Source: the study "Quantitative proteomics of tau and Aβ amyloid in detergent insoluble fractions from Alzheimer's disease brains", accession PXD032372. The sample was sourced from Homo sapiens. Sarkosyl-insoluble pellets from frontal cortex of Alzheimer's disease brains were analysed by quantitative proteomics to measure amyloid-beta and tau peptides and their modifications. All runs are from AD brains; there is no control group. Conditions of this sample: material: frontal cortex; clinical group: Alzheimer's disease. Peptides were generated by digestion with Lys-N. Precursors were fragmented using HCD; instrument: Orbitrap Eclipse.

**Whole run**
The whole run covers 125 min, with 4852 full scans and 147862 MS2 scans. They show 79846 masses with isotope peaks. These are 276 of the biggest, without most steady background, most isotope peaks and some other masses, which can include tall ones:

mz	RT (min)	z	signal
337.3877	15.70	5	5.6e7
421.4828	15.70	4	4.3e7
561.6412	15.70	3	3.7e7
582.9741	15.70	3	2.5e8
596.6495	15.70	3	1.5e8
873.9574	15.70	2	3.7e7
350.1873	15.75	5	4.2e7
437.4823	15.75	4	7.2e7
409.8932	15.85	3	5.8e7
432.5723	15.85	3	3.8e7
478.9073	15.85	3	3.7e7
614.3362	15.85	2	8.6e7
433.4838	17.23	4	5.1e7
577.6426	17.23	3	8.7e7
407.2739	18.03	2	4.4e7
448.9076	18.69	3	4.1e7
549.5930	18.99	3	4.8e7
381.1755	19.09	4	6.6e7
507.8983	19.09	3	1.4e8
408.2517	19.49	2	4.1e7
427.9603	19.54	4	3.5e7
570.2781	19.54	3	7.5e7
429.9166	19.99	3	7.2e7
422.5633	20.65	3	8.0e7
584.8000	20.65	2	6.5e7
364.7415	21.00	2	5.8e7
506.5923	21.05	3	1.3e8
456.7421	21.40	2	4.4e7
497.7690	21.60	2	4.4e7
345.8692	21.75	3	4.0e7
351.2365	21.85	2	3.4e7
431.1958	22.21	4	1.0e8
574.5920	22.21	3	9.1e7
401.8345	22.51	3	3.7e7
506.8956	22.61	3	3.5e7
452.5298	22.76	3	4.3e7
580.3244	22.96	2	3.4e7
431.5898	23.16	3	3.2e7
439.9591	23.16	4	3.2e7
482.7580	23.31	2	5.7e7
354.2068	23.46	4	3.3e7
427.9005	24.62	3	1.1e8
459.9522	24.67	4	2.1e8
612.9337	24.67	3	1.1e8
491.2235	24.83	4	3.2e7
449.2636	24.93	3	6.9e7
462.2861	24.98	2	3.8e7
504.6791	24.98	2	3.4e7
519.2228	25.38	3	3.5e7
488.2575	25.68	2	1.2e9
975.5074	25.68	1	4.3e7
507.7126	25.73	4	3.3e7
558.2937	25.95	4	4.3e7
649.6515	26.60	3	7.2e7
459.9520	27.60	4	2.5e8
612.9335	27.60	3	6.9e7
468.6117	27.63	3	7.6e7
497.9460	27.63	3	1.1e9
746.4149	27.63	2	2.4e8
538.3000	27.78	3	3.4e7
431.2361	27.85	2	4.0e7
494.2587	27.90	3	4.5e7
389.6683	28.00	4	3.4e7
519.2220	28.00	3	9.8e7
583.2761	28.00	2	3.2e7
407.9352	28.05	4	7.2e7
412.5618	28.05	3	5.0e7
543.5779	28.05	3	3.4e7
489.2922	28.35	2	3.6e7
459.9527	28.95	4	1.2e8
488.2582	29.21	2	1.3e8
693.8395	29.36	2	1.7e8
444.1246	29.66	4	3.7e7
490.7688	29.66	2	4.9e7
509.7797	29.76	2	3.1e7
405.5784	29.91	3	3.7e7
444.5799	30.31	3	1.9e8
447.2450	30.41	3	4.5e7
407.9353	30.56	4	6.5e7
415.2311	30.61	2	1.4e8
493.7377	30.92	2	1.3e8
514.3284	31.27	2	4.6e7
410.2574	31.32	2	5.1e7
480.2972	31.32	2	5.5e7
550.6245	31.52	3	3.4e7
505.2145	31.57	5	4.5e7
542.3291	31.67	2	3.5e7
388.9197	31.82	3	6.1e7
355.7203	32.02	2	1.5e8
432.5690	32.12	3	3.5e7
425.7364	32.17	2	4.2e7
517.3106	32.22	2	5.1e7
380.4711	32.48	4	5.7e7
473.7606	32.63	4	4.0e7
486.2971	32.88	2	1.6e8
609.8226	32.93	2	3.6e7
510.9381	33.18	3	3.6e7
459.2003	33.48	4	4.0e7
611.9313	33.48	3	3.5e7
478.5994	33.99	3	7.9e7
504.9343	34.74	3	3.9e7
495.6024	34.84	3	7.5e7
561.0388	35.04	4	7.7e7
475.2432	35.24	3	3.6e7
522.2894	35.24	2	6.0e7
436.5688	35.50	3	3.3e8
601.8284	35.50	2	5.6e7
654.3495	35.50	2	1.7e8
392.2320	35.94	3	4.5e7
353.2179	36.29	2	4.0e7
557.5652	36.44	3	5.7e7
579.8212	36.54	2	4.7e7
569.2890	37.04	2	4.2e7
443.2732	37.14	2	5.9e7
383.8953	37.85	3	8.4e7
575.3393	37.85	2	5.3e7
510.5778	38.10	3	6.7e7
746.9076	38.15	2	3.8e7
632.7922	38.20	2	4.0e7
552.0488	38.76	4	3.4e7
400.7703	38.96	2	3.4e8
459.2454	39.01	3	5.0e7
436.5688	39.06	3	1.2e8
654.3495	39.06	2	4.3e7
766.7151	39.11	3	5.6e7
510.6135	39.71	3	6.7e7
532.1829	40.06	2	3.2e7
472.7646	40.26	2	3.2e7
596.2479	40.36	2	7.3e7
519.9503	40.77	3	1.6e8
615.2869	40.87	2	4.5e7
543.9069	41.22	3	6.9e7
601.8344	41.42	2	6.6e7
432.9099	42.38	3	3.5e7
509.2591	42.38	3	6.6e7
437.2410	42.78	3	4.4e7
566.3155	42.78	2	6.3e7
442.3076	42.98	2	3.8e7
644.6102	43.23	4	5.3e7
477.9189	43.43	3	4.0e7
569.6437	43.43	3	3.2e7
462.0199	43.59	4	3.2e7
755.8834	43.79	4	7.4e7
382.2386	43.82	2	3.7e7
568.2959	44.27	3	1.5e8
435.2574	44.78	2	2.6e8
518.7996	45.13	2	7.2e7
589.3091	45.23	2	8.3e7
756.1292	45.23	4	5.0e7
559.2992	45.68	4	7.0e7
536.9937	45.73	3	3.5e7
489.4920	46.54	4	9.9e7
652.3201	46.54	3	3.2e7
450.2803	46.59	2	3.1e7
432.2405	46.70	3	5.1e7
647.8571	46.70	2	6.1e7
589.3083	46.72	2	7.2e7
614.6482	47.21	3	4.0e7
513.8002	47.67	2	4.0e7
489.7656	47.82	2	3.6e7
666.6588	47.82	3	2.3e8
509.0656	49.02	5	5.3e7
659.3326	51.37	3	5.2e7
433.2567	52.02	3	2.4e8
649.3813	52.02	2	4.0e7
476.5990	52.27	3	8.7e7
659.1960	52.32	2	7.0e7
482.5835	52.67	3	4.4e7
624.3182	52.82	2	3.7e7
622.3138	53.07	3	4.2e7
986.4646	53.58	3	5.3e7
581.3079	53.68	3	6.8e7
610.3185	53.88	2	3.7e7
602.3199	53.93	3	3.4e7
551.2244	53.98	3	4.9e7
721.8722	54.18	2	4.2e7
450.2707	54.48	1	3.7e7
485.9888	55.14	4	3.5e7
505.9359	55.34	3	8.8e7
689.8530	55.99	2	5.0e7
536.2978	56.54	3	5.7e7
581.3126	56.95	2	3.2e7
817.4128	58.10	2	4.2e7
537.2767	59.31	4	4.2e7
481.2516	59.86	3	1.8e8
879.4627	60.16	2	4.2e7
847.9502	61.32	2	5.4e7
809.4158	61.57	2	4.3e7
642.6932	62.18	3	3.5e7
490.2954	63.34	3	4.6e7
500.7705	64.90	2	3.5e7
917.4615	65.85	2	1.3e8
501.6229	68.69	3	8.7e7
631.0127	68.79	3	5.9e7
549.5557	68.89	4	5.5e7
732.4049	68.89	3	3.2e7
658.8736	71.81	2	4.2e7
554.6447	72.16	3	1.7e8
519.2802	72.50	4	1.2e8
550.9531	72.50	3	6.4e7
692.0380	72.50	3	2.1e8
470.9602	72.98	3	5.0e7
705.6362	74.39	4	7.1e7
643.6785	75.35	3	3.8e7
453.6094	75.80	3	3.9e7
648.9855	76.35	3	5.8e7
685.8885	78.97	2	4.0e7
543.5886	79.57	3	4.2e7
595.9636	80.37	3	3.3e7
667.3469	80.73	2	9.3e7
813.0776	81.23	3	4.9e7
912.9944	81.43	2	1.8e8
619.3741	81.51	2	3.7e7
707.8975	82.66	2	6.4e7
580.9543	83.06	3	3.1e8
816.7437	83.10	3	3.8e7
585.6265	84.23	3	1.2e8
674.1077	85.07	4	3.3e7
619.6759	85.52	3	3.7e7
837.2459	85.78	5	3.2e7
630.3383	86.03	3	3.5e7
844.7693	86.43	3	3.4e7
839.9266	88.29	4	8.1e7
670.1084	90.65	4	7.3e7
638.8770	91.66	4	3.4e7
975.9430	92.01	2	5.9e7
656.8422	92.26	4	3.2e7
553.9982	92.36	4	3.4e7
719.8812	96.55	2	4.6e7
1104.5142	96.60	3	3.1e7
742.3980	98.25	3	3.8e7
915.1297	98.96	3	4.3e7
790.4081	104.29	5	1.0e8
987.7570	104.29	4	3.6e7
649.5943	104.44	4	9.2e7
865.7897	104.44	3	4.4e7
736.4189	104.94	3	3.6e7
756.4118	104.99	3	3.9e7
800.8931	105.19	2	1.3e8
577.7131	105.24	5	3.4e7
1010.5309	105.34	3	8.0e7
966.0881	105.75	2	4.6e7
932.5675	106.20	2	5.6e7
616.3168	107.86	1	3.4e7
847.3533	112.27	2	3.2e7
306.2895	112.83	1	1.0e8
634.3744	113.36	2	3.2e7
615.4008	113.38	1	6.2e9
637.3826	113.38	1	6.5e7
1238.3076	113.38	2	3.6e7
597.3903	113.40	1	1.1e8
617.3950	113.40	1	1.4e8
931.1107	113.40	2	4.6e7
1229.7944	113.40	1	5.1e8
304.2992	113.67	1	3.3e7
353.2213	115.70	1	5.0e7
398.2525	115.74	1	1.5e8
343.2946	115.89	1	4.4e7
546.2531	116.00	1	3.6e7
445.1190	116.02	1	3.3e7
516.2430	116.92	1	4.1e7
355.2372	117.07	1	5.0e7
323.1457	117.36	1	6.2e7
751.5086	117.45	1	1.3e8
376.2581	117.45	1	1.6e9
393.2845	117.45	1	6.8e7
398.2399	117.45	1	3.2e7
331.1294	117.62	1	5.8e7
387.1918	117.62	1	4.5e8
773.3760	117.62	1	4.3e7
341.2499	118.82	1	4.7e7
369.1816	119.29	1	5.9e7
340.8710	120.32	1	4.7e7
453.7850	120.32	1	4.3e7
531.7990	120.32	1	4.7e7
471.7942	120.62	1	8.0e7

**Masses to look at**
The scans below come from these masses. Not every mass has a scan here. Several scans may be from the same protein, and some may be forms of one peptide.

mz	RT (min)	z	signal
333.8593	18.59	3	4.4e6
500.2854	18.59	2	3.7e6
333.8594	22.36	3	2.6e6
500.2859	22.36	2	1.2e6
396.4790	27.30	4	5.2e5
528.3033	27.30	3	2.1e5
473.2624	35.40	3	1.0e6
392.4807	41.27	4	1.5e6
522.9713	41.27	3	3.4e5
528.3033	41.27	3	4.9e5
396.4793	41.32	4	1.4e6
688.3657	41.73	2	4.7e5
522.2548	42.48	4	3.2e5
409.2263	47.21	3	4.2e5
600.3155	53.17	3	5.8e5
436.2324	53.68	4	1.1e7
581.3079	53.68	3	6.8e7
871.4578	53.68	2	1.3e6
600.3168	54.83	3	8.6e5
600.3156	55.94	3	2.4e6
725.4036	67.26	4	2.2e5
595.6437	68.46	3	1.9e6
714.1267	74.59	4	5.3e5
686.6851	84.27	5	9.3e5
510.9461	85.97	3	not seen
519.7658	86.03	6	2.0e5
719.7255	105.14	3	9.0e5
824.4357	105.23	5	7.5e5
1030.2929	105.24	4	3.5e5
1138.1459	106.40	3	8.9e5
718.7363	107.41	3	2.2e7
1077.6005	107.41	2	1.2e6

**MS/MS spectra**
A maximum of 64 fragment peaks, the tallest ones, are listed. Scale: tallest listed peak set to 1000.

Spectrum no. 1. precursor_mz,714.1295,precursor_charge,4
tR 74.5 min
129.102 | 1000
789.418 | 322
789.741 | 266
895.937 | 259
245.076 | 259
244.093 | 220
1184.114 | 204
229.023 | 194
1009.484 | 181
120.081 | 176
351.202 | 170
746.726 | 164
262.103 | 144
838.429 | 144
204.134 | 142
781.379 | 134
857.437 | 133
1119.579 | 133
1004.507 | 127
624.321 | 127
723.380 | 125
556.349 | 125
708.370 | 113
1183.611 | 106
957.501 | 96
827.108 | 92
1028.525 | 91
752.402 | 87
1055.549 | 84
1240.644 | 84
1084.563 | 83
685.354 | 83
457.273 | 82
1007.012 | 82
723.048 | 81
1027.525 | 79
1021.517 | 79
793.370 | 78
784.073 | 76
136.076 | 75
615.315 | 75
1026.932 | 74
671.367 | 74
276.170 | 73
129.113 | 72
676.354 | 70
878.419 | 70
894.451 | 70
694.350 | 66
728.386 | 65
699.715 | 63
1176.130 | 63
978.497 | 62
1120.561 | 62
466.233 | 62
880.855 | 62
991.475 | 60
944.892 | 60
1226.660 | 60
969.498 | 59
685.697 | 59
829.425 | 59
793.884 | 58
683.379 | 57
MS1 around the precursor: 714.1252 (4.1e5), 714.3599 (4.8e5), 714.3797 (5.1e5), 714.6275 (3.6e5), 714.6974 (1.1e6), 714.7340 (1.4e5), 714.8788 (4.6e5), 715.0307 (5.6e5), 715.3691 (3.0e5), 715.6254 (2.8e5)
Putative IDs:
  KEYPAVRYRGEYKDNALLAQLIQD - strong, 90%
Protein: Syntaxin-binding protein 1 (STXBP1, P61764)
What each peak is:
mz,ion
262.103,y2
671.367,y12²⁺
1027.525,b17²⁺
685.354,b17³⁺
723.048,b18³⁺
1119.579,b19²⁺
746.726,b19³⁺
1183.611,b20²⁺
789.418,b20³⁺
827.108,b21³⁺
244.093,y2-H2O
245.076,y2-NH3
129.113,imm. R
136.076,imm. Y
723.380,b18³⁺ 13C
1184.114,b20²⁺ 13C

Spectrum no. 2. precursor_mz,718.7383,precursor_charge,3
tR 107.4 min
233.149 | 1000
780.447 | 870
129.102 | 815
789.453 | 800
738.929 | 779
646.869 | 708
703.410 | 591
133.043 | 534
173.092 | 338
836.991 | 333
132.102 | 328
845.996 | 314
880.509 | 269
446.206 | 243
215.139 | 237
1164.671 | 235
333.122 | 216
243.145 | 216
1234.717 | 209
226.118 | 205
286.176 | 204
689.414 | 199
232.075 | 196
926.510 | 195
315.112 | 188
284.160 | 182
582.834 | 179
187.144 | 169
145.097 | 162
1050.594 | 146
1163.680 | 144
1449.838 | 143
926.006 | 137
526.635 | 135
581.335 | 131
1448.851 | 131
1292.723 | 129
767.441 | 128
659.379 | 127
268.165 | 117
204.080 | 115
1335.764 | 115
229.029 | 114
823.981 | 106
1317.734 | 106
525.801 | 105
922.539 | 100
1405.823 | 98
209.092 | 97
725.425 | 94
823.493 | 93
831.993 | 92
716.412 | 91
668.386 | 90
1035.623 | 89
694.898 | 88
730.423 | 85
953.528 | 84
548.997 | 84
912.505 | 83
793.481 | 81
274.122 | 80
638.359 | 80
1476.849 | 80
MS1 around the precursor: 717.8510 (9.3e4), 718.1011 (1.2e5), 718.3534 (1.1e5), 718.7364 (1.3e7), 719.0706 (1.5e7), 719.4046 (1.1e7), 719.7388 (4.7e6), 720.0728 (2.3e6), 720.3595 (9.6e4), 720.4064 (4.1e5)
Putative IDs:
  KNPILERLAEQIATLC[Carbamidomethyl]ATL - very strong, 99%
Protein: Syntaxin-binding protein 1 (STXBP1, P61764)
What each peak is:
mz,ion
132.102,y1
233.149,y2
243.145,b2
1035.623,b9
1164.671,b10
582.834,b10²⁺
1292.723,b11
646.869,b11²⁺
1405.823,b12
703.410,b12²⁺
1476.849,b13
738.929,b13²⁺
789.453,b14²⁺
845.996,b15²⁺
926.006,b16²⁺
215.139,y2-H2O
286.176,y3-H2O
446.206,y4-H2O
226.118,b2-NH3
638.359,b11-NH3²⁺
694.898,b12-NH3²⁺
780.447,b14-H2O²⁺
836.991,b15-H2O²⁺
1448.851,a13
145.097,int. AT-CO
173.092,int. AT
204.080,int. C[Carbamidomethyl]A-CO
232.075,int. C[Carbamidomethyl]A
274.122,int. LC[Carbamidomethyl]
315.112,int. C[Carbamidomethyl]AT-H2O
333.122,int. C[Carbamidomethyl]AT
133.043,imm. C(cam)
926.510,b16²⁺ 13C

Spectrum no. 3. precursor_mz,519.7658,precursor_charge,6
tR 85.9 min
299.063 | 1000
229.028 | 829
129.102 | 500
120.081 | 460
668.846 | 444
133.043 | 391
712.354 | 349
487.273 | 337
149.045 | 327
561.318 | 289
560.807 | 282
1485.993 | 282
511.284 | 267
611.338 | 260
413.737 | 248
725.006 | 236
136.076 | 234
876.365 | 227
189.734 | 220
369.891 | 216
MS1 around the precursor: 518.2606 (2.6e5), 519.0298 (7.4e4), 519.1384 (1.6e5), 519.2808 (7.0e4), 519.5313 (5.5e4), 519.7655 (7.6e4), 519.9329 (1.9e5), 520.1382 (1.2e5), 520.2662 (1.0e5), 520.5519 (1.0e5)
Putative IDs:
  KYRAAHVFFTDSC[Carbamidomethyl]PDALFNELVKSRAA - weak, 60%
Protein: Syntaxin-binding protein 1 (STXBP1, P61764), if the peptide is right
What each peak is:
mz,ion
413.737,b7²⁺
487.273,b8²⁺
560.807,b9²⁺
611.338,b10²⁺
668.846,b11²⁺
712.354,b12²⁺
120.081,imm. F
133.043,imm. C(cam)
136.076,imm. Y

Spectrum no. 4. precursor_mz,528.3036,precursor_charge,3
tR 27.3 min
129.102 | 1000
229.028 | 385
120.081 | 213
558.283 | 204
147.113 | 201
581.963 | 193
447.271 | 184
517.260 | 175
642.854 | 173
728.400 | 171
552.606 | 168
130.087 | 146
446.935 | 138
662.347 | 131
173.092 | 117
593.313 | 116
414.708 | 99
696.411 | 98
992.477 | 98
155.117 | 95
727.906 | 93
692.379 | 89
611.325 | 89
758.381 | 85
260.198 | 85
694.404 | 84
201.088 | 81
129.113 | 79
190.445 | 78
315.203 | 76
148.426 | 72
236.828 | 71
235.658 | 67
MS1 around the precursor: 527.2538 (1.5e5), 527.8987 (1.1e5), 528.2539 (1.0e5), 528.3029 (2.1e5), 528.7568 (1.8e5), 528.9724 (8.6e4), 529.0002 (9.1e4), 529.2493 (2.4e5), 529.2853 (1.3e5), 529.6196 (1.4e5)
Putative IDs:
  KAVVGEKIM[Oxidation]HDVIK - very strong, 99%
Protein: Syntaxin-binding protein 1 (STXBP1, P61764)
What each peak is:
mz,ion
147.113,y1
260.198,y2
758.381,y6
593.313,y10²⁺
642.854,y11²⁺
692.379,y12²⁺
727.906,y13²⁺
662.347,b12²⁺
129.102,y1-H2O
130.087,y1-NH3

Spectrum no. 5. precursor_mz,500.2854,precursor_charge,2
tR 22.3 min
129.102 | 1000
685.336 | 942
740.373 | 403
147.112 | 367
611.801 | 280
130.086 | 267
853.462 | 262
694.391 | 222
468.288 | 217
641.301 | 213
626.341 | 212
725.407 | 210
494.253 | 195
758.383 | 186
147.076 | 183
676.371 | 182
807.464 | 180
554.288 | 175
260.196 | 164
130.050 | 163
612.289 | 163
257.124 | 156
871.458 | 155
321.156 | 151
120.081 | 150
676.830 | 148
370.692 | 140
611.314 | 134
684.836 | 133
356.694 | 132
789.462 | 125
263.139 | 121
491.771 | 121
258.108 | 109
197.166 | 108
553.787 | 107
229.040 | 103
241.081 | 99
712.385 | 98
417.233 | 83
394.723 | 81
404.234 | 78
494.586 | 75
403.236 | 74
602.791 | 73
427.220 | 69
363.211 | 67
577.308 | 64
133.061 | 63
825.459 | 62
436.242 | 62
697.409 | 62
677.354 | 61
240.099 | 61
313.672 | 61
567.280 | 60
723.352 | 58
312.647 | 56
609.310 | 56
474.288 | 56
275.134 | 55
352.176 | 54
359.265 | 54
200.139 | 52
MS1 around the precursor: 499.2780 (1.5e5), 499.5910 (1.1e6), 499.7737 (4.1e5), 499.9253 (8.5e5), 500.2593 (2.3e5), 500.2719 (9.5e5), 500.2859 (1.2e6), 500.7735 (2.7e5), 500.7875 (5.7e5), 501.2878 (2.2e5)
Relative to scan 4, the neutral mass is about 583.33 Da lighter. Recurring here: scan 4's y1, y2 and y6. Moved by the same mass, divided by the ion's charge: that scan's y13²⁺ to 436.242 (y7²⁺ here).
Putative IDs:
  KIM[Oxidation]HDVIK - very strong, 99%
Protein: Syntaxin-binding protein 1 (STXBP1, P61764)
What each peak is:
mz,ion
147.112,y1
260.196,y2
359.265,y3
474.288,y4
758.383,y6
871.458,y7
436.242,y7²⁺
641.301,b5
321.156,b5²⁺
740.373,b6
370.692,b6²⁺
853.462,b7
129.102,y1-H2O
130.086,y1-NH3
807.464,y7-CH4SO
577.308,b5-CH4SO
312.647,b5-NH3²⁺
676.371,b6-CH4SO
723.352,b6-NH3
789.462,b7-CH4SO
825.459,a7
468.288,parent-CH4SO²⁺
491.771,parent-NH3²⁺

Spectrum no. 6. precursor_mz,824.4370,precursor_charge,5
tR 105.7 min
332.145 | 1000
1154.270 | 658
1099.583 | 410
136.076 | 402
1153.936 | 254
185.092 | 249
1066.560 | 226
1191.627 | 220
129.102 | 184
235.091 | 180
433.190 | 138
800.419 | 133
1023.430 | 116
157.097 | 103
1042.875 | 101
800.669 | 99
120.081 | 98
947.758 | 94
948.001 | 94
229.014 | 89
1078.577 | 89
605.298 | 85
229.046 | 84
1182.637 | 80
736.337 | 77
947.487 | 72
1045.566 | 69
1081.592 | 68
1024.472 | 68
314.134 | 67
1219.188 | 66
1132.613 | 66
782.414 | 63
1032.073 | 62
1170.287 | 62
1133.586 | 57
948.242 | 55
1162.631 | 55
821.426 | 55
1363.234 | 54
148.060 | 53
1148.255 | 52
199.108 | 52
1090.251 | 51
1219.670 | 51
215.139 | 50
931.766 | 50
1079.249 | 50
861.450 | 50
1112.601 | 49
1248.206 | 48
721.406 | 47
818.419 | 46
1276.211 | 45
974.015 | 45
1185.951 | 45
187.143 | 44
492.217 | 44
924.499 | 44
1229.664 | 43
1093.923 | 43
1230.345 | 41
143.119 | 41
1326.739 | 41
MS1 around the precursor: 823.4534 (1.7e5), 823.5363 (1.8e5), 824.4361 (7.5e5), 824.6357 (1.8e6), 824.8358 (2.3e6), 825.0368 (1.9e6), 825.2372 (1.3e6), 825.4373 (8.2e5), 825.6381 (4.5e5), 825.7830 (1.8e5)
Putative IDs:
  KM[Oxidation]TDIMTEGITIVEDINKRREPLPSLEAVYLITPSE - strong, 85%
Protein: Syntaxin-binding protein 1 (STXBP1, P61764)
What each peak is:
mz,ion
148.060,y1
235.091,y2
332.145,y3
433.190,y4
492.217,b4
605.298,b5
736.337,b6
1042.875,b27³⁺
1066.560,b28³⁺
1099.583,b29³⁺
1153.936,b30³⁺
1191.627,b31³⁺
314.134,y3-H2O
157.097,int. PS-CO
185.092,int. PS
187.143,int. IT-CO
199.108,int. TP
215.139,int. IT
136.076,imm. Y
1154.270,b30³⁺ 13C

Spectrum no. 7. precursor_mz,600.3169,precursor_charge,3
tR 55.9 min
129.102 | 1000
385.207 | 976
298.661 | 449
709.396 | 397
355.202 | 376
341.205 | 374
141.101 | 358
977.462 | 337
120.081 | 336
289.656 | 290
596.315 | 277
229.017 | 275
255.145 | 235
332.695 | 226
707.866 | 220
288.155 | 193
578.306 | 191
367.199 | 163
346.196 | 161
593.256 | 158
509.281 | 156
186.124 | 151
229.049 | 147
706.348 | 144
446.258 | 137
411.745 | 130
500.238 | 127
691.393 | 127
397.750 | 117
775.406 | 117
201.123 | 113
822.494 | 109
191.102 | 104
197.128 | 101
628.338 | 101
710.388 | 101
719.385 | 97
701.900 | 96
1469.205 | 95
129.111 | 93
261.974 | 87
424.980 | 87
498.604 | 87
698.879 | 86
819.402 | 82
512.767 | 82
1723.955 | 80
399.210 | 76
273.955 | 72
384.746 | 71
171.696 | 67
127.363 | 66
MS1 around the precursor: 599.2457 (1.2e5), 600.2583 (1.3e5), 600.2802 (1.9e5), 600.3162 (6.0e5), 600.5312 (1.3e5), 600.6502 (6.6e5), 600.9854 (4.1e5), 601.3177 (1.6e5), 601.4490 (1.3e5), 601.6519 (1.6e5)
Putative IDs:
  [Carbamidomethyl]-KSVHSLISDFKDPPTA - moderate, 65%
  KSVH[Carbamidomethyl]SLISDFKDPPTA - very weak, 20%
The fragments leave the site open.
Protein: Syntaxin-binding protein 1 (STXBP1, P61764)
What each peak is, assuming the first:
mz,ion
191.102,y2
288.155,y3
385.207,y4
500.238,y5
628.338,y6
775.406,y7
977.462,y9
186.124,b1
509.281,b4
255.145,b4²⁺
596.315,b5
298.661,b5²⁺
709.396,b6
355.202,b6²⁺
822.494,b7
411.745,b7²⁺
512.767,b9²⁺
707.866,b12²⁺
367.199,y4-H2O
578.306,b5-H2O
289.656,b5-H2O²⁺
691.393,b6-H2O
346.196,b6-H2O²⁺
446.258,b8-H2O²⁺
201.123,int. SL
120.081,imm. F

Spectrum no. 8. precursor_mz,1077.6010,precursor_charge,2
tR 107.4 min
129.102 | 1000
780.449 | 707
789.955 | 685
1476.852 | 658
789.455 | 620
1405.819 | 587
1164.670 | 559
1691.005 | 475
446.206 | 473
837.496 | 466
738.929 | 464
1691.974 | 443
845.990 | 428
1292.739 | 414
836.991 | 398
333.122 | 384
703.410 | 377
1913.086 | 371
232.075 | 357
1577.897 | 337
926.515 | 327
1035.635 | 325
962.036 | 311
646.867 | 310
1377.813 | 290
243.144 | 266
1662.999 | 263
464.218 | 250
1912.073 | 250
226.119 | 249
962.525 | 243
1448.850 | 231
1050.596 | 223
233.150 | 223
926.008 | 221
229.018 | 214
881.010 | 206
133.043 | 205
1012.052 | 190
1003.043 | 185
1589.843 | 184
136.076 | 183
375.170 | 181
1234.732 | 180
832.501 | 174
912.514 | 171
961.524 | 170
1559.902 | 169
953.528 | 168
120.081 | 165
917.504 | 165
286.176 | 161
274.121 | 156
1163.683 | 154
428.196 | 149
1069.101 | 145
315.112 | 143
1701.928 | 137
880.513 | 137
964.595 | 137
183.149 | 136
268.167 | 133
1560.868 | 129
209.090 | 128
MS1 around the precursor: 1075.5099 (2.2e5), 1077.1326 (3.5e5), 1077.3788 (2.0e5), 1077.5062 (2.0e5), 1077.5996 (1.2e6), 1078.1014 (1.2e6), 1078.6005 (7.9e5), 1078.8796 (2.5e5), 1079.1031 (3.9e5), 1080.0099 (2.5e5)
Same neutral mass as scan 2, in a different charge state and at about the same time. Recurring here: that scan's b12, b12²⁺, b13, b13²⁺, b14²⁺, b15²⁺, b16²⁺ and y2.
Putative IDs:
  KNPILERLAEQIATLC[Carbamidomethyl]ATL - very strong, 99%
Protein: Syntaxin-binding protein 1 (STXBP1, P61764)
What each peak is:
mz,ion
233.150,y2
464.218,y4
1701.928,y15
1912.073,y17
243.144,b2
964.595,b8
1035.635,b9
1164.670,b10
1292.739,b11
646.867,b11²⁺
1405.819,b12
703.410,b12²⁺
1476.852,b13
738.929,b13²⁺
1577.897,b14
789.455,b14²⁺
1691.005,b15
845.990,b15²⁺
926.008,b16²⁺
961.524,b17²⁺
1012.052,b18²⁺
286.176,y3-H2O
446.206,y4-H2O
226.119,b2-NH3
1559.902,b14-H2O
1560.868,b14-NH3
780.449,b14-H2O²⁺
836.991,b15-H2O²⁺
837.496,b15-NH3²⁺
917.504,b16-NH3²⁺
1003.043,b18-H2O²⁺
1377.813,a12
1448.850,a13
1662.999,a15
1069.101,parent-NH3²⁺
232.075,int. C[Carbamidomethyl]A
274.121,int. LC[Carbamidomethyl]
315.112,int. C[Carbamidomethyl]AT-H2O
333.122,int. C[Carbamidomethyl]AT
375.170,int. TLC[Carbamidomethyl]
133.043,imm. C(cam)
789.955,b14²⁺ 13C
926.515,b16²⁺ 13C
1913.086,y17 13C

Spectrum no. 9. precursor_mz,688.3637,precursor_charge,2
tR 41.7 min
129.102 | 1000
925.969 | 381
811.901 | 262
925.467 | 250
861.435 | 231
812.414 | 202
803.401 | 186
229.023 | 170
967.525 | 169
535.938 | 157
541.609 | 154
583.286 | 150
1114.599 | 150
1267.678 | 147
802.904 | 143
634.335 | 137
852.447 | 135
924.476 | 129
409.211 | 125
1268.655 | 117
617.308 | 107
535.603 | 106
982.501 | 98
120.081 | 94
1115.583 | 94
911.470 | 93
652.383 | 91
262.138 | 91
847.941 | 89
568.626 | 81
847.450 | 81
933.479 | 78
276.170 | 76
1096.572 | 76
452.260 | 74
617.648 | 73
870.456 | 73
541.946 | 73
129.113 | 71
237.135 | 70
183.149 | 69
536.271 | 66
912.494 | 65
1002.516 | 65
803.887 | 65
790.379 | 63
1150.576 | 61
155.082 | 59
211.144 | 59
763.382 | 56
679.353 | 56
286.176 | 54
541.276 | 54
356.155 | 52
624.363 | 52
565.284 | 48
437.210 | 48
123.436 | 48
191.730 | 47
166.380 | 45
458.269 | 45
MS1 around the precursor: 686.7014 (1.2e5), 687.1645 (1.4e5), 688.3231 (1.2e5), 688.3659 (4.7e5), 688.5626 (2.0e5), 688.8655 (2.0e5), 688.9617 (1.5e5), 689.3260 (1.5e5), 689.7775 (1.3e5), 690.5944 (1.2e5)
Putative IDs:
  KSVHSLISDFKD - strong, 85%
Protein: Syntaxin-binding protein 1 (STXBP1, P61764)
What each peak is:
mz,ion
262.138,y2
409.211,y3
924.476,y8
452.260,b4
652.383,b6
967.525,b9
1114.599,b10
1096.572,b10-H2O
679.353,parent-H2O²⁺
120.081,imm. F

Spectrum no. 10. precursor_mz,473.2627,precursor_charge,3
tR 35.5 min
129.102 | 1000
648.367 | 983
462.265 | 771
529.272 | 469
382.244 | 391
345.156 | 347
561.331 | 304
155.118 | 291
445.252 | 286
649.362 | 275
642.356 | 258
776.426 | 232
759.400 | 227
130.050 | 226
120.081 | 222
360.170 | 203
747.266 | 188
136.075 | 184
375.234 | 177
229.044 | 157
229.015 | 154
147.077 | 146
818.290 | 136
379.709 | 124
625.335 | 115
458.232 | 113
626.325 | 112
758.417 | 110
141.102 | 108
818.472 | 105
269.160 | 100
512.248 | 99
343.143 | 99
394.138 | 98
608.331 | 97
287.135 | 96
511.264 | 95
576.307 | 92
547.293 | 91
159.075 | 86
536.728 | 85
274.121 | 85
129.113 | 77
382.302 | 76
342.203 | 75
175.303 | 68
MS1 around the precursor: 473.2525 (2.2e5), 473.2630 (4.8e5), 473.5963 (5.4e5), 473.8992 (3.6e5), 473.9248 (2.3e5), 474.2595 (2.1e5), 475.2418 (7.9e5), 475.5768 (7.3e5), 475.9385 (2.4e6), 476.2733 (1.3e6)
Putative IDs:
  KNNTALQSVSLRS - very strong, 99%
Protein: Rho guanine nucleotide exchange factor 2 (ARHGEF2, Q92974)
What each peak is:
mz,ion
375.234,y3
462.265,y4
561.331,y5
648.367,y6
776.426,y7
445.252,y8²⁺
458.232,b4
529.272,b5
642.356,b6
758.417,y7-H2O
759.400,y7-NH3
379.709,y7-H2O²⁺
511.264,b5-H2O
512.248,b5-NH3
625.335,b6-NH3
287.135,int. NTA
129.113,imm. R

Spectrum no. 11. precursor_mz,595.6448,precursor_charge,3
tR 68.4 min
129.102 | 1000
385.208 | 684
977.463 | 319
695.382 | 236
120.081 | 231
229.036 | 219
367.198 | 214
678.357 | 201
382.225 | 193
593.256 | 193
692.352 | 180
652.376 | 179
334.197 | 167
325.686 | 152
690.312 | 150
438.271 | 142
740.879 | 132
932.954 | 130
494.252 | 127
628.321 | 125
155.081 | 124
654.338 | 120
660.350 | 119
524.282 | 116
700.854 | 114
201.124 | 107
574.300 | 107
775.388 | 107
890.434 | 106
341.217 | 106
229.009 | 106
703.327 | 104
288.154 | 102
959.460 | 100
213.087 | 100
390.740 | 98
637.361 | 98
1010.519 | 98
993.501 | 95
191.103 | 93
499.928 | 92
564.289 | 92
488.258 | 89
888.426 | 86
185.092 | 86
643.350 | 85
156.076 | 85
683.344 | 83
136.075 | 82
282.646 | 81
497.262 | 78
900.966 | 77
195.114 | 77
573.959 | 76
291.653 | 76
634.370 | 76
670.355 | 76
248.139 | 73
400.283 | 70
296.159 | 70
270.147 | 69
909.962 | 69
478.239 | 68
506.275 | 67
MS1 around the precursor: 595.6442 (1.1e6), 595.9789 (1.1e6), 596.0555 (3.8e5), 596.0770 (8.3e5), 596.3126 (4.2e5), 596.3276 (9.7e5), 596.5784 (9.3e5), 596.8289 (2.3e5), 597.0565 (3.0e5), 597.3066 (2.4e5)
Putative IDs:
  [Carbamyl]-KSVHSLISDFKDPPTA - very weak, 35%
Protein: Syntaxin-binding protein 1 (STXBP1, P61764), if the peptide is right
What each peak is:
mz,ion
191.103,y2
288.154,y3
385.208,y4
628.321,y6
775.388,y7
890.434,y8
977.463,y9
248.139,b4²⁺
291.653,b5²⁺
695.382,b6
1010.519,b9
643.350,b11²⁺
700.854,b12²⁺
270.147,y3-H2O
367.198,y4-H2O
959.460,y9-H2O
478.239,b4-NH3
564.289,b5-H2O
282.646,b5-H2O²⁺
678.357,b6-NH3
993.501,b9-NH3
497.262,b9-NH3²⁺
692.352,b12-NH3²⁺
740.879,b13-NH3²⁺
185.092,int. DP-CO
195.114,int. PP
201.124,int. SL
213.087,int. DP
296.159,int. PPT
120.081,imm. F

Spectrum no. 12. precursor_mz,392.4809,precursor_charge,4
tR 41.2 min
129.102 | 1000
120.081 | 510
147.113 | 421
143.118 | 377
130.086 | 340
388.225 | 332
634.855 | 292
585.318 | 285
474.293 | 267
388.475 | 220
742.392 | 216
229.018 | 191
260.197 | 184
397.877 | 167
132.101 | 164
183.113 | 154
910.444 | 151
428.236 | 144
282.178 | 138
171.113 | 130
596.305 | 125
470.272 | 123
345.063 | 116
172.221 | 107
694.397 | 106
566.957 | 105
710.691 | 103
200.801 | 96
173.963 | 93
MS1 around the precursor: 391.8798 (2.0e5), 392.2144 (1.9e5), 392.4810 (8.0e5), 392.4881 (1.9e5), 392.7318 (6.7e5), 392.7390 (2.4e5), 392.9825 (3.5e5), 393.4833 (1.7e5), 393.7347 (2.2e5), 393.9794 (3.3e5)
Relative to scan 4, the neutral mass is about 15.99 Da lighter. The peaks in common include that scan's y1 and y2. Moved by the same mass, divided by the ion's charge: that scan's y6 to 742.392, y10²⁺ to 585.318, y11²⁺ to 634.855.
Putative IDs:
  KAVVGEKIMHDVIK - very strong, 99%
Protein: Syntaxin-binding protein 1 (STXBP1, P61764)
What each peak is:
mz,ion
147.113,y1
260.197,y2
474.293,y4
742.392,y6
428.236,y7²⁺
585.318,y10²⁺
634.855,y11²⁺
129.102,y1-H2O
130.086,y1-NH3
183.113,b2-NH3
282.178,b3-NH3
470.272,b9-NH3²⁺
596.305,b11-NH3²⁺
388.225,parent-NH3⁴⁺
143.118,int. AV-CO
171.113,int. AV
388.475,parent-NH3⁴⁺ 13C

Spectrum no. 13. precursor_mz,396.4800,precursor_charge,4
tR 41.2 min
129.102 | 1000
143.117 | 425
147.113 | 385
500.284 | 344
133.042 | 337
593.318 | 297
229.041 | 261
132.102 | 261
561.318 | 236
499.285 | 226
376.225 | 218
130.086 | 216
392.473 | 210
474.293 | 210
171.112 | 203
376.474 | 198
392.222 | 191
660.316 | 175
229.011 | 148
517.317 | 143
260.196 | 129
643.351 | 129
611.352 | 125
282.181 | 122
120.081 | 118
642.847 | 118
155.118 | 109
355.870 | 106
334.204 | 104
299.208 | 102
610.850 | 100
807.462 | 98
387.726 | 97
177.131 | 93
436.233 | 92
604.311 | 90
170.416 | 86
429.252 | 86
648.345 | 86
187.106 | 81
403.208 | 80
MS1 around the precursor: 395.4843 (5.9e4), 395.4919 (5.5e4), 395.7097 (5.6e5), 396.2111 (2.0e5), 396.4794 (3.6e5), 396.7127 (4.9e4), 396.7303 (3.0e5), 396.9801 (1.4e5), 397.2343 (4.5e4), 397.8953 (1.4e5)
Same neutral mass as scan 4, at another charge, but 14 min later. The peaks in common include that scan's y1, y2, y10²⁺ and y11²⁺.
Putative IDs:
  KAVVGEKIM[Oxidation]HDVIK - very strong, 99%
Protein: Syntaxin-binding protein 1 (STXBP1, P61764)
What each peak is:
mz,ion
147.113,y1
260.196,y2
474.293,y4
611.352,y5
436.233,y7²⁺
500.284,y8²⁺
593.318,y10²⁺
642.847,y11²⁺
299.208,b3
129.102,y1-H2O
130.086,y1-NH3
561.318,y10-CH4SO²⁺
610.850,y11-CH4SO²⁺
282.181,b3-NH3
604.311,b11-NH3²⁺
392.222,parent-NH3⁴⁺
392.473,parent-NH3⁴⁺ 13C
643.351,y11²⁺ 13C

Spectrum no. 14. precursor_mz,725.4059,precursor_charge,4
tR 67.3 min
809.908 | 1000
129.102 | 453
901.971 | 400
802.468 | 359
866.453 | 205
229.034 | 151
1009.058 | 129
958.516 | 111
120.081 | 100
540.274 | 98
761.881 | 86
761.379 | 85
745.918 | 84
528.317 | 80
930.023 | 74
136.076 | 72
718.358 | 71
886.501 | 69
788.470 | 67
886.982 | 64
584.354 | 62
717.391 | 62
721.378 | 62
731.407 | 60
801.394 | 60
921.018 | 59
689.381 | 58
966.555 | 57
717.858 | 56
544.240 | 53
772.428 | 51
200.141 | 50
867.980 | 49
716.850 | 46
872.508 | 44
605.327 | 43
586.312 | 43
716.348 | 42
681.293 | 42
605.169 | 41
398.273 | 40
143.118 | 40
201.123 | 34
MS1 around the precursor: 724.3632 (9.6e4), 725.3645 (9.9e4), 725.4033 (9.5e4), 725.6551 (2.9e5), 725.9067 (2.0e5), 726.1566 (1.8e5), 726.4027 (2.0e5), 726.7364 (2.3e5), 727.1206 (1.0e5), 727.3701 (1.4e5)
Putative IDs:
  KAVVKTDIQIALPSGC[Carbamidomethyl]YGRVAPRSGLAA - strong, 90%
Protein: Deoxyuridine 5'-triphosphate nucleotidohydrolase, mitochondrial (DUT, P33316)
What each peak is:
mz,ion
717.858,y14²⁺
761.379,y15²⁺
809.908,y16²⁺
540.274,y16³⁺
866.453,y17²⁺
901.971,y18²⁺
958.516,y19²⁺
200.141,b2
398.273,b4
584.354,b11²⁺
801.394,y16-NH3²⁺
966.555,b9-NH3
136.076,imm. Y
718.358,y14²⁺ 13C
761.881,y15²⁺ 13C

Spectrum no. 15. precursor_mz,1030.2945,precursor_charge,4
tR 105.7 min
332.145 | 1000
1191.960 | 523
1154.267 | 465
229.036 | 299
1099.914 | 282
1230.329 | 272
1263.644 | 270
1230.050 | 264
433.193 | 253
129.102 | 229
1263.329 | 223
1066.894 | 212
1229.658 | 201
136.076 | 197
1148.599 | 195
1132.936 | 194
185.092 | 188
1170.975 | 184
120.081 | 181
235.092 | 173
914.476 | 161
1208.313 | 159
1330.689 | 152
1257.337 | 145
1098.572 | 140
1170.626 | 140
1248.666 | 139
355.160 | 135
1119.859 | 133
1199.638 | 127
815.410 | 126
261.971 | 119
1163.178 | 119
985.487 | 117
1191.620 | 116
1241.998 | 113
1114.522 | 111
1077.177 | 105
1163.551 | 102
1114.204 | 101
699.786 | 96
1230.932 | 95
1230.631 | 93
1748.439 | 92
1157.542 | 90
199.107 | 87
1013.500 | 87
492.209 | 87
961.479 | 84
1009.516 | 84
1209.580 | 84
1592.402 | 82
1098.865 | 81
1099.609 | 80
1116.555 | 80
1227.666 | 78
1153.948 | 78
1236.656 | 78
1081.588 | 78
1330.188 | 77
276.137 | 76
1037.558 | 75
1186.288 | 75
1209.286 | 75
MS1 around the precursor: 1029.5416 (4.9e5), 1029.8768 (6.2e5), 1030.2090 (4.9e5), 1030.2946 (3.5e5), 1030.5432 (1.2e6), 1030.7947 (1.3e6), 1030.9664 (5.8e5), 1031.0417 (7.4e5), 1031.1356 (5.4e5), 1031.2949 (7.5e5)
Same neutral mass as scan 6, at another charge and at about the same time. The peaks in common include scan 6's b4, b30³⁺, b31³⁺, y2, y3 and y4.
Putative IDs:
  KM[Oxidation]TDIMTEGITIVEDINKRREPLPSLEAVYLITPSE - strong, 85%
Protein: Syntaxin-binding protein 1 (STXBP1, P61764)
What each peak is:
mz,ion
235.092,y2
332.145,y3
433.193,y4
1099.609,y19²⁺
1330.689,y35³⁺
276.137,b2
492.209,b4
1153.948,b30³⁺
1191.620,b31³⁺
1748.439,y31-H2O²⁺
136.076,imm. Y

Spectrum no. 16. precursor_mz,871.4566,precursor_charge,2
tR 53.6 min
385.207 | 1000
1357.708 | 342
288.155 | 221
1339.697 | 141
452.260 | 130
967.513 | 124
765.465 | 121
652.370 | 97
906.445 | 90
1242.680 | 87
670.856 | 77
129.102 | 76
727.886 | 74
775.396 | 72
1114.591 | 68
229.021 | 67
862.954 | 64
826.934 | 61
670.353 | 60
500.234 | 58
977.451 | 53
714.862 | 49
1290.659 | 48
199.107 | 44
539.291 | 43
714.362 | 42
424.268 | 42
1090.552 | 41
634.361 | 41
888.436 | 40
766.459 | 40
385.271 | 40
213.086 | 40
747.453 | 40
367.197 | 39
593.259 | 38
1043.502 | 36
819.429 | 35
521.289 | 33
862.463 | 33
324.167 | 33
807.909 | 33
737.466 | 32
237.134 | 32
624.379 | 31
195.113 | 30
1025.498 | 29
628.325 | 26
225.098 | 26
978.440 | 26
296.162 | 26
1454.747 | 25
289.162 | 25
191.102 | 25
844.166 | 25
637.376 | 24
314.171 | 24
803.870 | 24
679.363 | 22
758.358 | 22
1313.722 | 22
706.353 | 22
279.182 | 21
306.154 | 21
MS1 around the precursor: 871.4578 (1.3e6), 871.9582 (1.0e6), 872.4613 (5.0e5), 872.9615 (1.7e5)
Relative to scan 9, the neutral mass is about 366.19 Da heavier. Shared peaks include scan 9's b4, b6, b9 and b10. Shifted by that mass: scan 9's y2 to 628.325 (y6 here), y3 to 775.396 (y7 here), y8 to 1290.659 (y12 here).
Putative IDs:
  KSVHSLISDFKDPPTA - very strong, 99%
Protein: Syntaxin-binding protein 1 (STXBP1, P61764)
What each peak is:
mz,ion
191.102,y2
288.155,y3
385.207,y4
500.234,y5
628.325,y6
775.396,y7
977.451,y9
1090.552,y10
1290.659,y12
714.362,y13²⁺
452.260,b4
539.291,b5
652.370,b6
765.465,b7
967.513,b9
1114.591,b10
1242.680,b11
1357.708,b12
679.363,b12²⁺
1454.747,b13
727.886,b13²⁺
826.934,b15²⁺
367.197,y4-H2O
758.358,y7-NH3
199.107,b2-NH3
521.289,b5-H2O
634.361,b6-H2O
747.453,b7-H2O
1339.697,b12-H2O
670.353,b12-H2O²⁺
670.856,b12-NH3²⁺
424.268,a4
624.379,a6
737.466,a7
862.463,parent-H2O²⁺
862.954,parent-NH3²⁺
195.113,int. PP
213.086,int. DP
225.098,int. HS
237.134,int. VH
296.162,int. PPT
306.154,int. SVH-H2O
324.167,int. SVH
714.862,y13²⁺ 13C

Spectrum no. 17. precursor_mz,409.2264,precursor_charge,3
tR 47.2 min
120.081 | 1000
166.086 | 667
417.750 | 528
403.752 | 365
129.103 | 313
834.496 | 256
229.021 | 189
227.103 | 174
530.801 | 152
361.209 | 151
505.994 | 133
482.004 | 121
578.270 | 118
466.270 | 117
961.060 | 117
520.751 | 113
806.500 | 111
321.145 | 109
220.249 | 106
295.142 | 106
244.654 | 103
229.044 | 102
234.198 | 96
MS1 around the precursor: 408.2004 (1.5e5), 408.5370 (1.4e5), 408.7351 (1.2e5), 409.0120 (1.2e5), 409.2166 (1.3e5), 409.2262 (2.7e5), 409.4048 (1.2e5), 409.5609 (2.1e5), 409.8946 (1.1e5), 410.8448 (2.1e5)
Putative IDs:
  KEHRIGIPEF - strong, 90%
Protein: Carboxypeptidase M (CPM, P14384)
What each peak is:
mz,ion
166.086,y1
361.209,b6²⁺
834.496,b7
417.750,b7²⁺
530.801,b9²⁺
806.500,a7
227.103,int. PE
120.081,imm. F

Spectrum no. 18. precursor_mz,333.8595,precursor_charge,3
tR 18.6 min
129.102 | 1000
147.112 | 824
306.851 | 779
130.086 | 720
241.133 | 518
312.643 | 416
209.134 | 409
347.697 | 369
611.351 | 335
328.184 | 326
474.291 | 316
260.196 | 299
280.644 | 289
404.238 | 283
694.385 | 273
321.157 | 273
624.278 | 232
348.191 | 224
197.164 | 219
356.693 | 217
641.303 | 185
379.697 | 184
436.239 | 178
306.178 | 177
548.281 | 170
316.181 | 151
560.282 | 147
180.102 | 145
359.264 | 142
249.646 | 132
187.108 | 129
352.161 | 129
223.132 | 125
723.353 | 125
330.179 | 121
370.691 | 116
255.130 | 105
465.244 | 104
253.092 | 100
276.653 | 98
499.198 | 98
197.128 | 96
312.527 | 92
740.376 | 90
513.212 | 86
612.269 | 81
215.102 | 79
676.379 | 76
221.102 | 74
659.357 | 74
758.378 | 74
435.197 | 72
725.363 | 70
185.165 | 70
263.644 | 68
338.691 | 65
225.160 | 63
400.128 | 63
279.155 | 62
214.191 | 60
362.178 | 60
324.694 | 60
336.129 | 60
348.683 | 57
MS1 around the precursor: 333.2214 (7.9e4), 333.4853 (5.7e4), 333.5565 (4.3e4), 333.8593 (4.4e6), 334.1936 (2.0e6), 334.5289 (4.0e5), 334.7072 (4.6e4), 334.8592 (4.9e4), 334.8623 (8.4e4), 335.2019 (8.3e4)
Same neutral mass as scan 5, at another charge, but 4 min earlier. Recurring here: that scan's b6, b6²⁺, y1, y2, y3, y4, y6 and y7²⁺.
Putative IDs:
  KIM[Oxidation]HDVIK - very strong, 99%
Protein: Syntaxin-binding protein 1 (STXBP1, P61764)
What each peak is:
mz,ion
147.112,y1
260.196,y2
359.264,y3
474.291,y4
611.351,y5
306.178,y5²⁺
758.378,y6
379.697,y6²⁺
436.239,y7²⁺
263.644,b4²⁺
641.303,b5
321.157,b5²⁺
740.376,b6
370.691,b6²⁺
129.102,y1-H2O
130.086,y1-NH3
694.385,y6-CH4SO
347.697,y6-CH4SO²⁺
404.238,y7-CH4SO²⁺
225.160,b2-NH3
255.130,b4-NH3²⁺
624.278,b5-NH3
312.643,b5-NH3²⁺
676.379,b6-CH4SO
723.353,b6-NH3
362.178,b6-NH3²⁺
214.191,a2
312.527,parent-CH4SO³⁺
328.184,parent-NH3³⁺
187.108,int. DV-CO
215.102,int. DV
253.092,int. HD
352.161,int. HDV
400.128,int. M[Oxidation]HD
465.244,int. HDVI
499.198,int. M[Oxidation]HDV
513.212,int. IM[Oxidation]HD

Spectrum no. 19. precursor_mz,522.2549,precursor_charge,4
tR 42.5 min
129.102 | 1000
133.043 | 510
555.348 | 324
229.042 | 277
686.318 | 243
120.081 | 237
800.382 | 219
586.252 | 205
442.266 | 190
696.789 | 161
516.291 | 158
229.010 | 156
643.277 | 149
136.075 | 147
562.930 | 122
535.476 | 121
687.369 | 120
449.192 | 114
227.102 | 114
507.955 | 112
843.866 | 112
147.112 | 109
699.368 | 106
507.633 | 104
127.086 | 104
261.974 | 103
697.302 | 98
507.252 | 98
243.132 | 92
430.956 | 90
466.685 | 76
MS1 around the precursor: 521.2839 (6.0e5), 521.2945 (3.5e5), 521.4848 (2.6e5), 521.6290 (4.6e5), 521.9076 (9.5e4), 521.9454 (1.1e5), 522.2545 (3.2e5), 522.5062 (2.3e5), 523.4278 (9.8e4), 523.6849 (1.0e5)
Putative IDs:
  KEALIC[Carbamidomethyl]PTC[Carbamidomethyl]NVTIHNRC[Carbamidomethyl] - strong, 90%
Protein: Rho guanine nucleotide exchange factor 2 (ARHGEF2, Q92974)
What each peak is:
mz,ion
449.192,y3
586.252,y4
800.382,y6
507.252,y8²⁺
686.318,y11²⁺
442.266,b4
555.348,b5
133.043,imm. C(cam)

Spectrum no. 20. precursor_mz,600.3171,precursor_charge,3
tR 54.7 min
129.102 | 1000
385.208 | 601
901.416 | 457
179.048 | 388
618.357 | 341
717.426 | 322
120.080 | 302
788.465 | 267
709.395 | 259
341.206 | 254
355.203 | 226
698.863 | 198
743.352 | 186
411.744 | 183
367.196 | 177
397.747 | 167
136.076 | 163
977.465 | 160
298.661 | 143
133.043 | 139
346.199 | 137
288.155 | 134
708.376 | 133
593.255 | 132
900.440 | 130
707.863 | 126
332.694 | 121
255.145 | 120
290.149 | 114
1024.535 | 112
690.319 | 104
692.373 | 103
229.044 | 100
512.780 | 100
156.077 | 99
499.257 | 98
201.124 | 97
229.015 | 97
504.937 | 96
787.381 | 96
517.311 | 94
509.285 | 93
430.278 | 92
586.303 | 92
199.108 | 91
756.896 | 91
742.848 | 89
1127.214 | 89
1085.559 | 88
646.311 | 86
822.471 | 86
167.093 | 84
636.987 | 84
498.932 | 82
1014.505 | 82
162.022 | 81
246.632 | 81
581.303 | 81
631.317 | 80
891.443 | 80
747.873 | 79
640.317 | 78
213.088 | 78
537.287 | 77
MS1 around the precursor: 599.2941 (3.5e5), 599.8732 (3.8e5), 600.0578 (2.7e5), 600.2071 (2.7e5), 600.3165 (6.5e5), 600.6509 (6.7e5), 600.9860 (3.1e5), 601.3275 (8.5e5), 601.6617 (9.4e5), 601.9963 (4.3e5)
Compared with scan 16, this peptide measures about 57.03 Da heavier. Shared peaks include scan 16's y3, y4 and y9. Moved by the same mass, divided by the ion's charge: scan 16's b4 to 509.285, b6 to 709.395, b9 to 1024.535, b12²⁺ to 707.863.
Putative IDs:
  KSVH[Carbamidomethyl]SLISDFKDPPTA - moderate, 70%
Protein: Syntaxin-binding protein 1 (STXBP1, P61764), if the peptide is right
What each peak is:
mz,ion
288.155,y3
385.208,y4
977.465,y9
509.285,b4
255.145,b4²⁺
298.661,b5²⁺
709.395,b6
355.203,b6²⁺
822.471,b7
411.744,b7²⁺
1024.535,b9
512.780,b9²⁺
586.303,b10²⁺
707.863,b12²⁺
367.196,y4-H2O
199.108,b2-NH3
246.632,b4-NH3²⁺
290.149,b5-NH3²⁺
692.373,b6-NH3
346.199,b6-H2O²⁺
698.863,b12-H2O²⁺
747.873,b13-NH3²⁺
120.080,imm. F

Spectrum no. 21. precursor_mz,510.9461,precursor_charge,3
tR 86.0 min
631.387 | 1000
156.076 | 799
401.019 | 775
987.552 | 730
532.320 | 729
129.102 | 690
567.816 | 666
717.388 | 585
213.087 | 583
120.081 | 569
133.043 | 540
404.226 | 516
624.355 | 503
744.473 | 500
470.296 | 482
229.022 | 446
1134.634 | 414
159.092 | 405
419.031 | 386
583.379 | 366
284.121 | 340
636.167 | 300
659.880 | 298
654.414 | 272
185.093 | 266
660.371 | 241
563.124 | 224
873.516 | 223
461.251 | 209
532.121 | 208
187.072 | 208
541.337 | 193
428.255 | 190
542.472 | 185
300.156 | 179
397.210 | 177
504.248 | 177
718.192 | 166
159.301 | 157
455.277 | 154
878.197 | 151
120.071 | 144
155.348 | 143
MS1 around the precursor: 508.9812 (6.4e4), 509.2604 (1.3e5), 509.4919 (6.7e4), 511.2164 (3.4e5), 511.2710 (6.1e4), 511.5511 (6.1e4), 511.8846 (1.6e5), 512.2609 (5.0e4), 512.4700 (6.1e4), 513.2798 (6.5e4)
Putative IDs:
  PDALFNELVKSRAA - very strong, 99%
Protein: Syntaxin-binding protein 1 (STXBP1, P61764)
What each peak is:
mz,ion
404.226,y4
532.320,y5
631.387,y6
744.473,y7
873.516,y8
987.552,y9
1134.634,y10
567.816,y10²⁺
624.355,y11²⁺
659.880,y12²⁺
717.388,y13²⁺
213.087,b2
284.121,b3
397.210,b4
428.255,y8-H2O²⁺
185.093,a2
187.072,int. DA
300.156,int. DAL
470.296,int. ELVK
504.248,int. LFNE
120.081,imm. F

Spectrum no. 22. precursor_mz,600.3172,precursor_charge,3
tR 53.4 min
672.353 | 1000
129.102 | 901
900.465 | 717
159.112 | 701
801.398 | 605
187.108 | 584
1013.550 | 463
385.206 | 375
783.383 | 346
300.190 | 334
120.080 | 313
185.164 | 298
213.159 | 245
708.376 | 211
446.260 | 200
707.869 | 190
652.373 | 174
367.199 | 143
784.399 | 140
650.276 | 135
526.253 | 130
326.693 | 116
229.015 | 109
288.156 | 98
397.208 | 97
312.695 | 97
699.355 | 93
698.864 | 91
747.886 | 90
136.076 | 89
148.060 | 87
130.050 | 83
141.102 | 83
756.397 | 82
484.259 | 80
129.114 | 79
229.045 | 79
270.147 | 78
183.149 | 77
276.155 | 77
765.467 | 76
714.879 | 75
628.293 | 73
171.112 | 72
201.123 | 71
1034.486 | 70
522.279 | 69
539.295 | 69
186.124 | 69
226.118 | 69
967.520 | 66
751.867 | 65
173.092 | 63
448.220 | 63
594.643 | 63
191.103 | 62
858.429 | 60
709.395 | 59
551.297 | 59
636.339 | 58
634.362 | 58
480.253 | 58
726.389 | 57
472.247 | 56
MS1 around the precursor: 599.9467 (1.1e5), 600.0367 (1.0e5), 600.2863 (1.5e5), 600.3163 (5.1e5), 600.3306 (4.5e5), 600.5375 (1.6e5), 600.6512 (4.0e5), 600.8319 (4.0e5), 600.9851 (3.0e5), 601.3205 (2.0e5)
Putative IDs:
  KSVHSLISDFKD[Carbamidomethyl]PPTA - very weak, 20%
  KSVHSLISDFK[Carbamidomethyl]DPPTA - very weak, 20%
The fragments leave the site open.
Protein: Syntaxin-binding protein 1 (STXBP1, P61764), if the peptide is right
What each peak is, assuming the first:
mz,ion
191.103,y2
288.156,y3
385.206,y4
1034.486,y9
539.295,b5
270.147,b5²⁺
652.373,b6
326.693,b6²⁺
765.467,b7
967.520,b9
484.259,b9²⁺
707.869,b12²⁺
756.397,b13²⁺
173.092,y2-H2O
367.199,y4-H2O
634.362,b6-H2O
698.864,b12-H2O²⁺
699.355,b12-NH3²⁺
747.886,b13-NH3²⁺
594.643,parent-NH3³⁺
448.220,int. FKD[Carbamidomethyl]
120.080,imm. F
708.376,b12²⁺ 13C

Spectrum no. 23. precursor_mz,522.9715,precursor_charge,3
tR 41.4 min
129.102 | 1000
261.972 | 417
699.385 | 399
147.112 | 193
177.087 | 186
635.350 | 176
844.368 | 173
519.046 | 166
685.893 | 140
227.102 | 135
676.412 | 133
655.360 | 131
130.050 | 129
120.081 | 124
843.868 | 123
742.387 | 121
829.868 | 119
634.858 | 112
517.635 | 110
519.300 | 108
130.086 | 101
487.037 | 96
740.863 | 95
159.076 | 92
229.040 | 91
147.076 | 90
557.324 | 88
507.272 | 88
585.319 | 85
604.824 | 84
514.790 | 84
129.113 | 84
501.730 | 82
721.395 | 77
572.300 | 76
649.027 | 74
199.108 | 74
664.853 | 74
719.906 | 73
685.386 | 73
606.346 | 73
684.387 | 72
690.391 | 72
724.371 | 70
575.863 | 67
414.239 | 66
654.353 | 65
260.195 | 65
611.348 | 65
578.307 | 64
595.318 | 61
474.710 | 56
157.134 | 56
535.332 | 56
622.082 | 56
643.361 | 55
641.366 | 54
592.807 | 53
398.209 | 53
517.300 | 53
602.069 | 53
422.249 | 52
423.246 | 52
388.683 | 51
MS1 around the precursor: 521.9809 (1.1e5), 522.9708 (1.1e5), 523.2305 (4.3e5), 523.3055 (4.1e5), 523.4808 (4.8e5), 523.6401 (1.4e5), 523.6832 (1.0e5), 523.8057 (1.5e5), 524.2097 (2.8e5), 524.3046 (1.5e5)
The same neutral mass as scan 12, in a different charge state and at about the same time. The peaks in common include that scan's y1, y2, y6, y10²⁺ and y11²⁺.
Putative IDs:
  KAVVGEKIMHDVIK - very strong, 99%
Protein: Syntaxin-binding protein 1 (STXBP1, P61764)
What each peak is:
mz,ion
147.112,y1
260.195,y2
611.348,y5
742.387,y6
585.319,y10²⁺
634.858,y11²⁺
684.387,y12²⁺
719.906,y13²⁺
604.824,b11²⁺
654.353,b12²⁺
129.102,y1-H2O
130.086,y1-NH3
517.300,parent-NH3³⁺

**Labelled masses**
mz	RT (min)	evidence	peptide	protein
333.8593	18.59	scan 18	KIM[Oxidation]HDVIK	STXBP1
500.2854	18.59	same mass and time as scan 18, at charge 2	KIM[Oxidation]HDVIK	STXBP1
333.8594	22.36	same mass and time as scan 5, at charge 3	KIM[Oxidation]HDVIK	STXBP1
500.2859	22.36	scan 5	KIM[Oxidation]HDVIK	STXBP1
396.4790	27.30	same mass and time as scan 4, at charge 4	KAVVGEKIM[Oxidation]HDVIK	STXBP1
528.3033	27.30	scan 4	KAVVGEKIM[Oxidation]HDVIK	STXBP1
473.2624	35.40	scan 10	KNNTALQSVSLRS	ARHGEF2
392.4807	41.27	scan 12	KAVVGEKIMHDVIK	STXBP1
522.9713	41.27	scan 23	KAVVGEKIMHDVIK	STXBP1
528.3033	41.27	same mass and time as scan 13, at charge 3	KAVVGEKIM[Oxidation]HDVIK	STXBP1
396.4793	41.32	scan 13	KAVVGEKIM[Oxidation]HDVIK	STXBP1
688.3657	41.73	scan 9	KSVHSLISDFKD	STXBP1
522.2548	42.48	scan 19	KEALIC[Carbamidomethyl]PTC[Carbamidomethyl]NVTIHNRC[Carbamidomethyl]	ARHGEF2
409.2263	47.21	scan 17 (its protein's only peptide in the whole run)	KEHRIGIPEF	CPM (rests on one peptide)
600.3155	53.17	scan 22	KSVHSLISDFKD[Carbamidomethyl]PPTA (only a guess)	STXBP1, if the peptide is right
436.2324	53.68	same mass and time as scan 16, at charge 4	KSVHSLISDFKDPPTA	STXBP1
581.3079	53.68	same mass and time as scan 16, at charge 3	KSVHSLISDFKDPPTA	STXBP1
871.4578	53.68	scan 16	KSVHSLISDFKDPPTA	STXBP1
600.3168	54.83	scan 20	KSVH[Carbamidomethyl]SLISDFKDPPTA (uncertain)	STXBP1, if the peptide is right
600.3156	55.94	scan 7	[Carbamidomethyl]-KSVHSLISDFKDPPTA (site uncertain)	STXBP1
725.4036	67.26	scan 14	KAVVKTDIQIALPSGC[Carbamidomethyl]YGRVAPRSGLAA	DUT
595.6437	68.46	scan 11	[Carbamyl]-KSVHSLISDFKDPPTA (only a guess)	STXBP1, if the peptide is right
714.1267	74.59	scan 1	KEYPAVRYRGEYKDNALLAQLIQD	STXBP1
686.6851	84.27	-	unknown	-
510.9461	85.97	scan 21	PDALFNELVKSRAA	STXBP1
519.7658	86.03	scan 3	KYRAAHVFFTDSC[Carbamidomethyl]PDALFNELVKSRAA (uncertain)	STXBP1, if the peptide is right
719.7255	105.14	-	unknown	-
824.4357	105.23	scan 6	KM[Oxidation]TDIMTEGITIVEDINKRREPLPSLEAVYLITPSE	STXBP1
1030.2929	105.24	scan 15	KM[Oxidation]TDIMTEGITIVEDINKRREPLPSLEAVYLITPSE	STXBP1
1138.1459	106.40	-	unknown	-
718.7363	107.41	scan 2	KNPILERLAEQIATLC[Carbamidomethyl]ATL	STXBP1
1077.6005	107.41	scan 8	KNPILERLAEQIATLC[Carbamidomethyl]ATL	STXBP1

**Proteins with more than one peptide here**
- Scans 1, 2, 4, 5, 6, 7, 8, 9, 12, 13, 15, 16, 18, 21 and 23: 8 peptides of Syntaxin-binding protein 1 (STXBP1, P61764). These scans cover residues 7-20, 46-97, 111-124 and 165-207 of its 594 residues. Scans 3, 11, 20 and 22 may belong here too.
- Scans 10 and 19: 2 peptides of Rho guanine nucleotide exchange factor 2 (ARHGEF2, Q92974). These scans cover residues 63-79 and 100-112 of its 986 residues.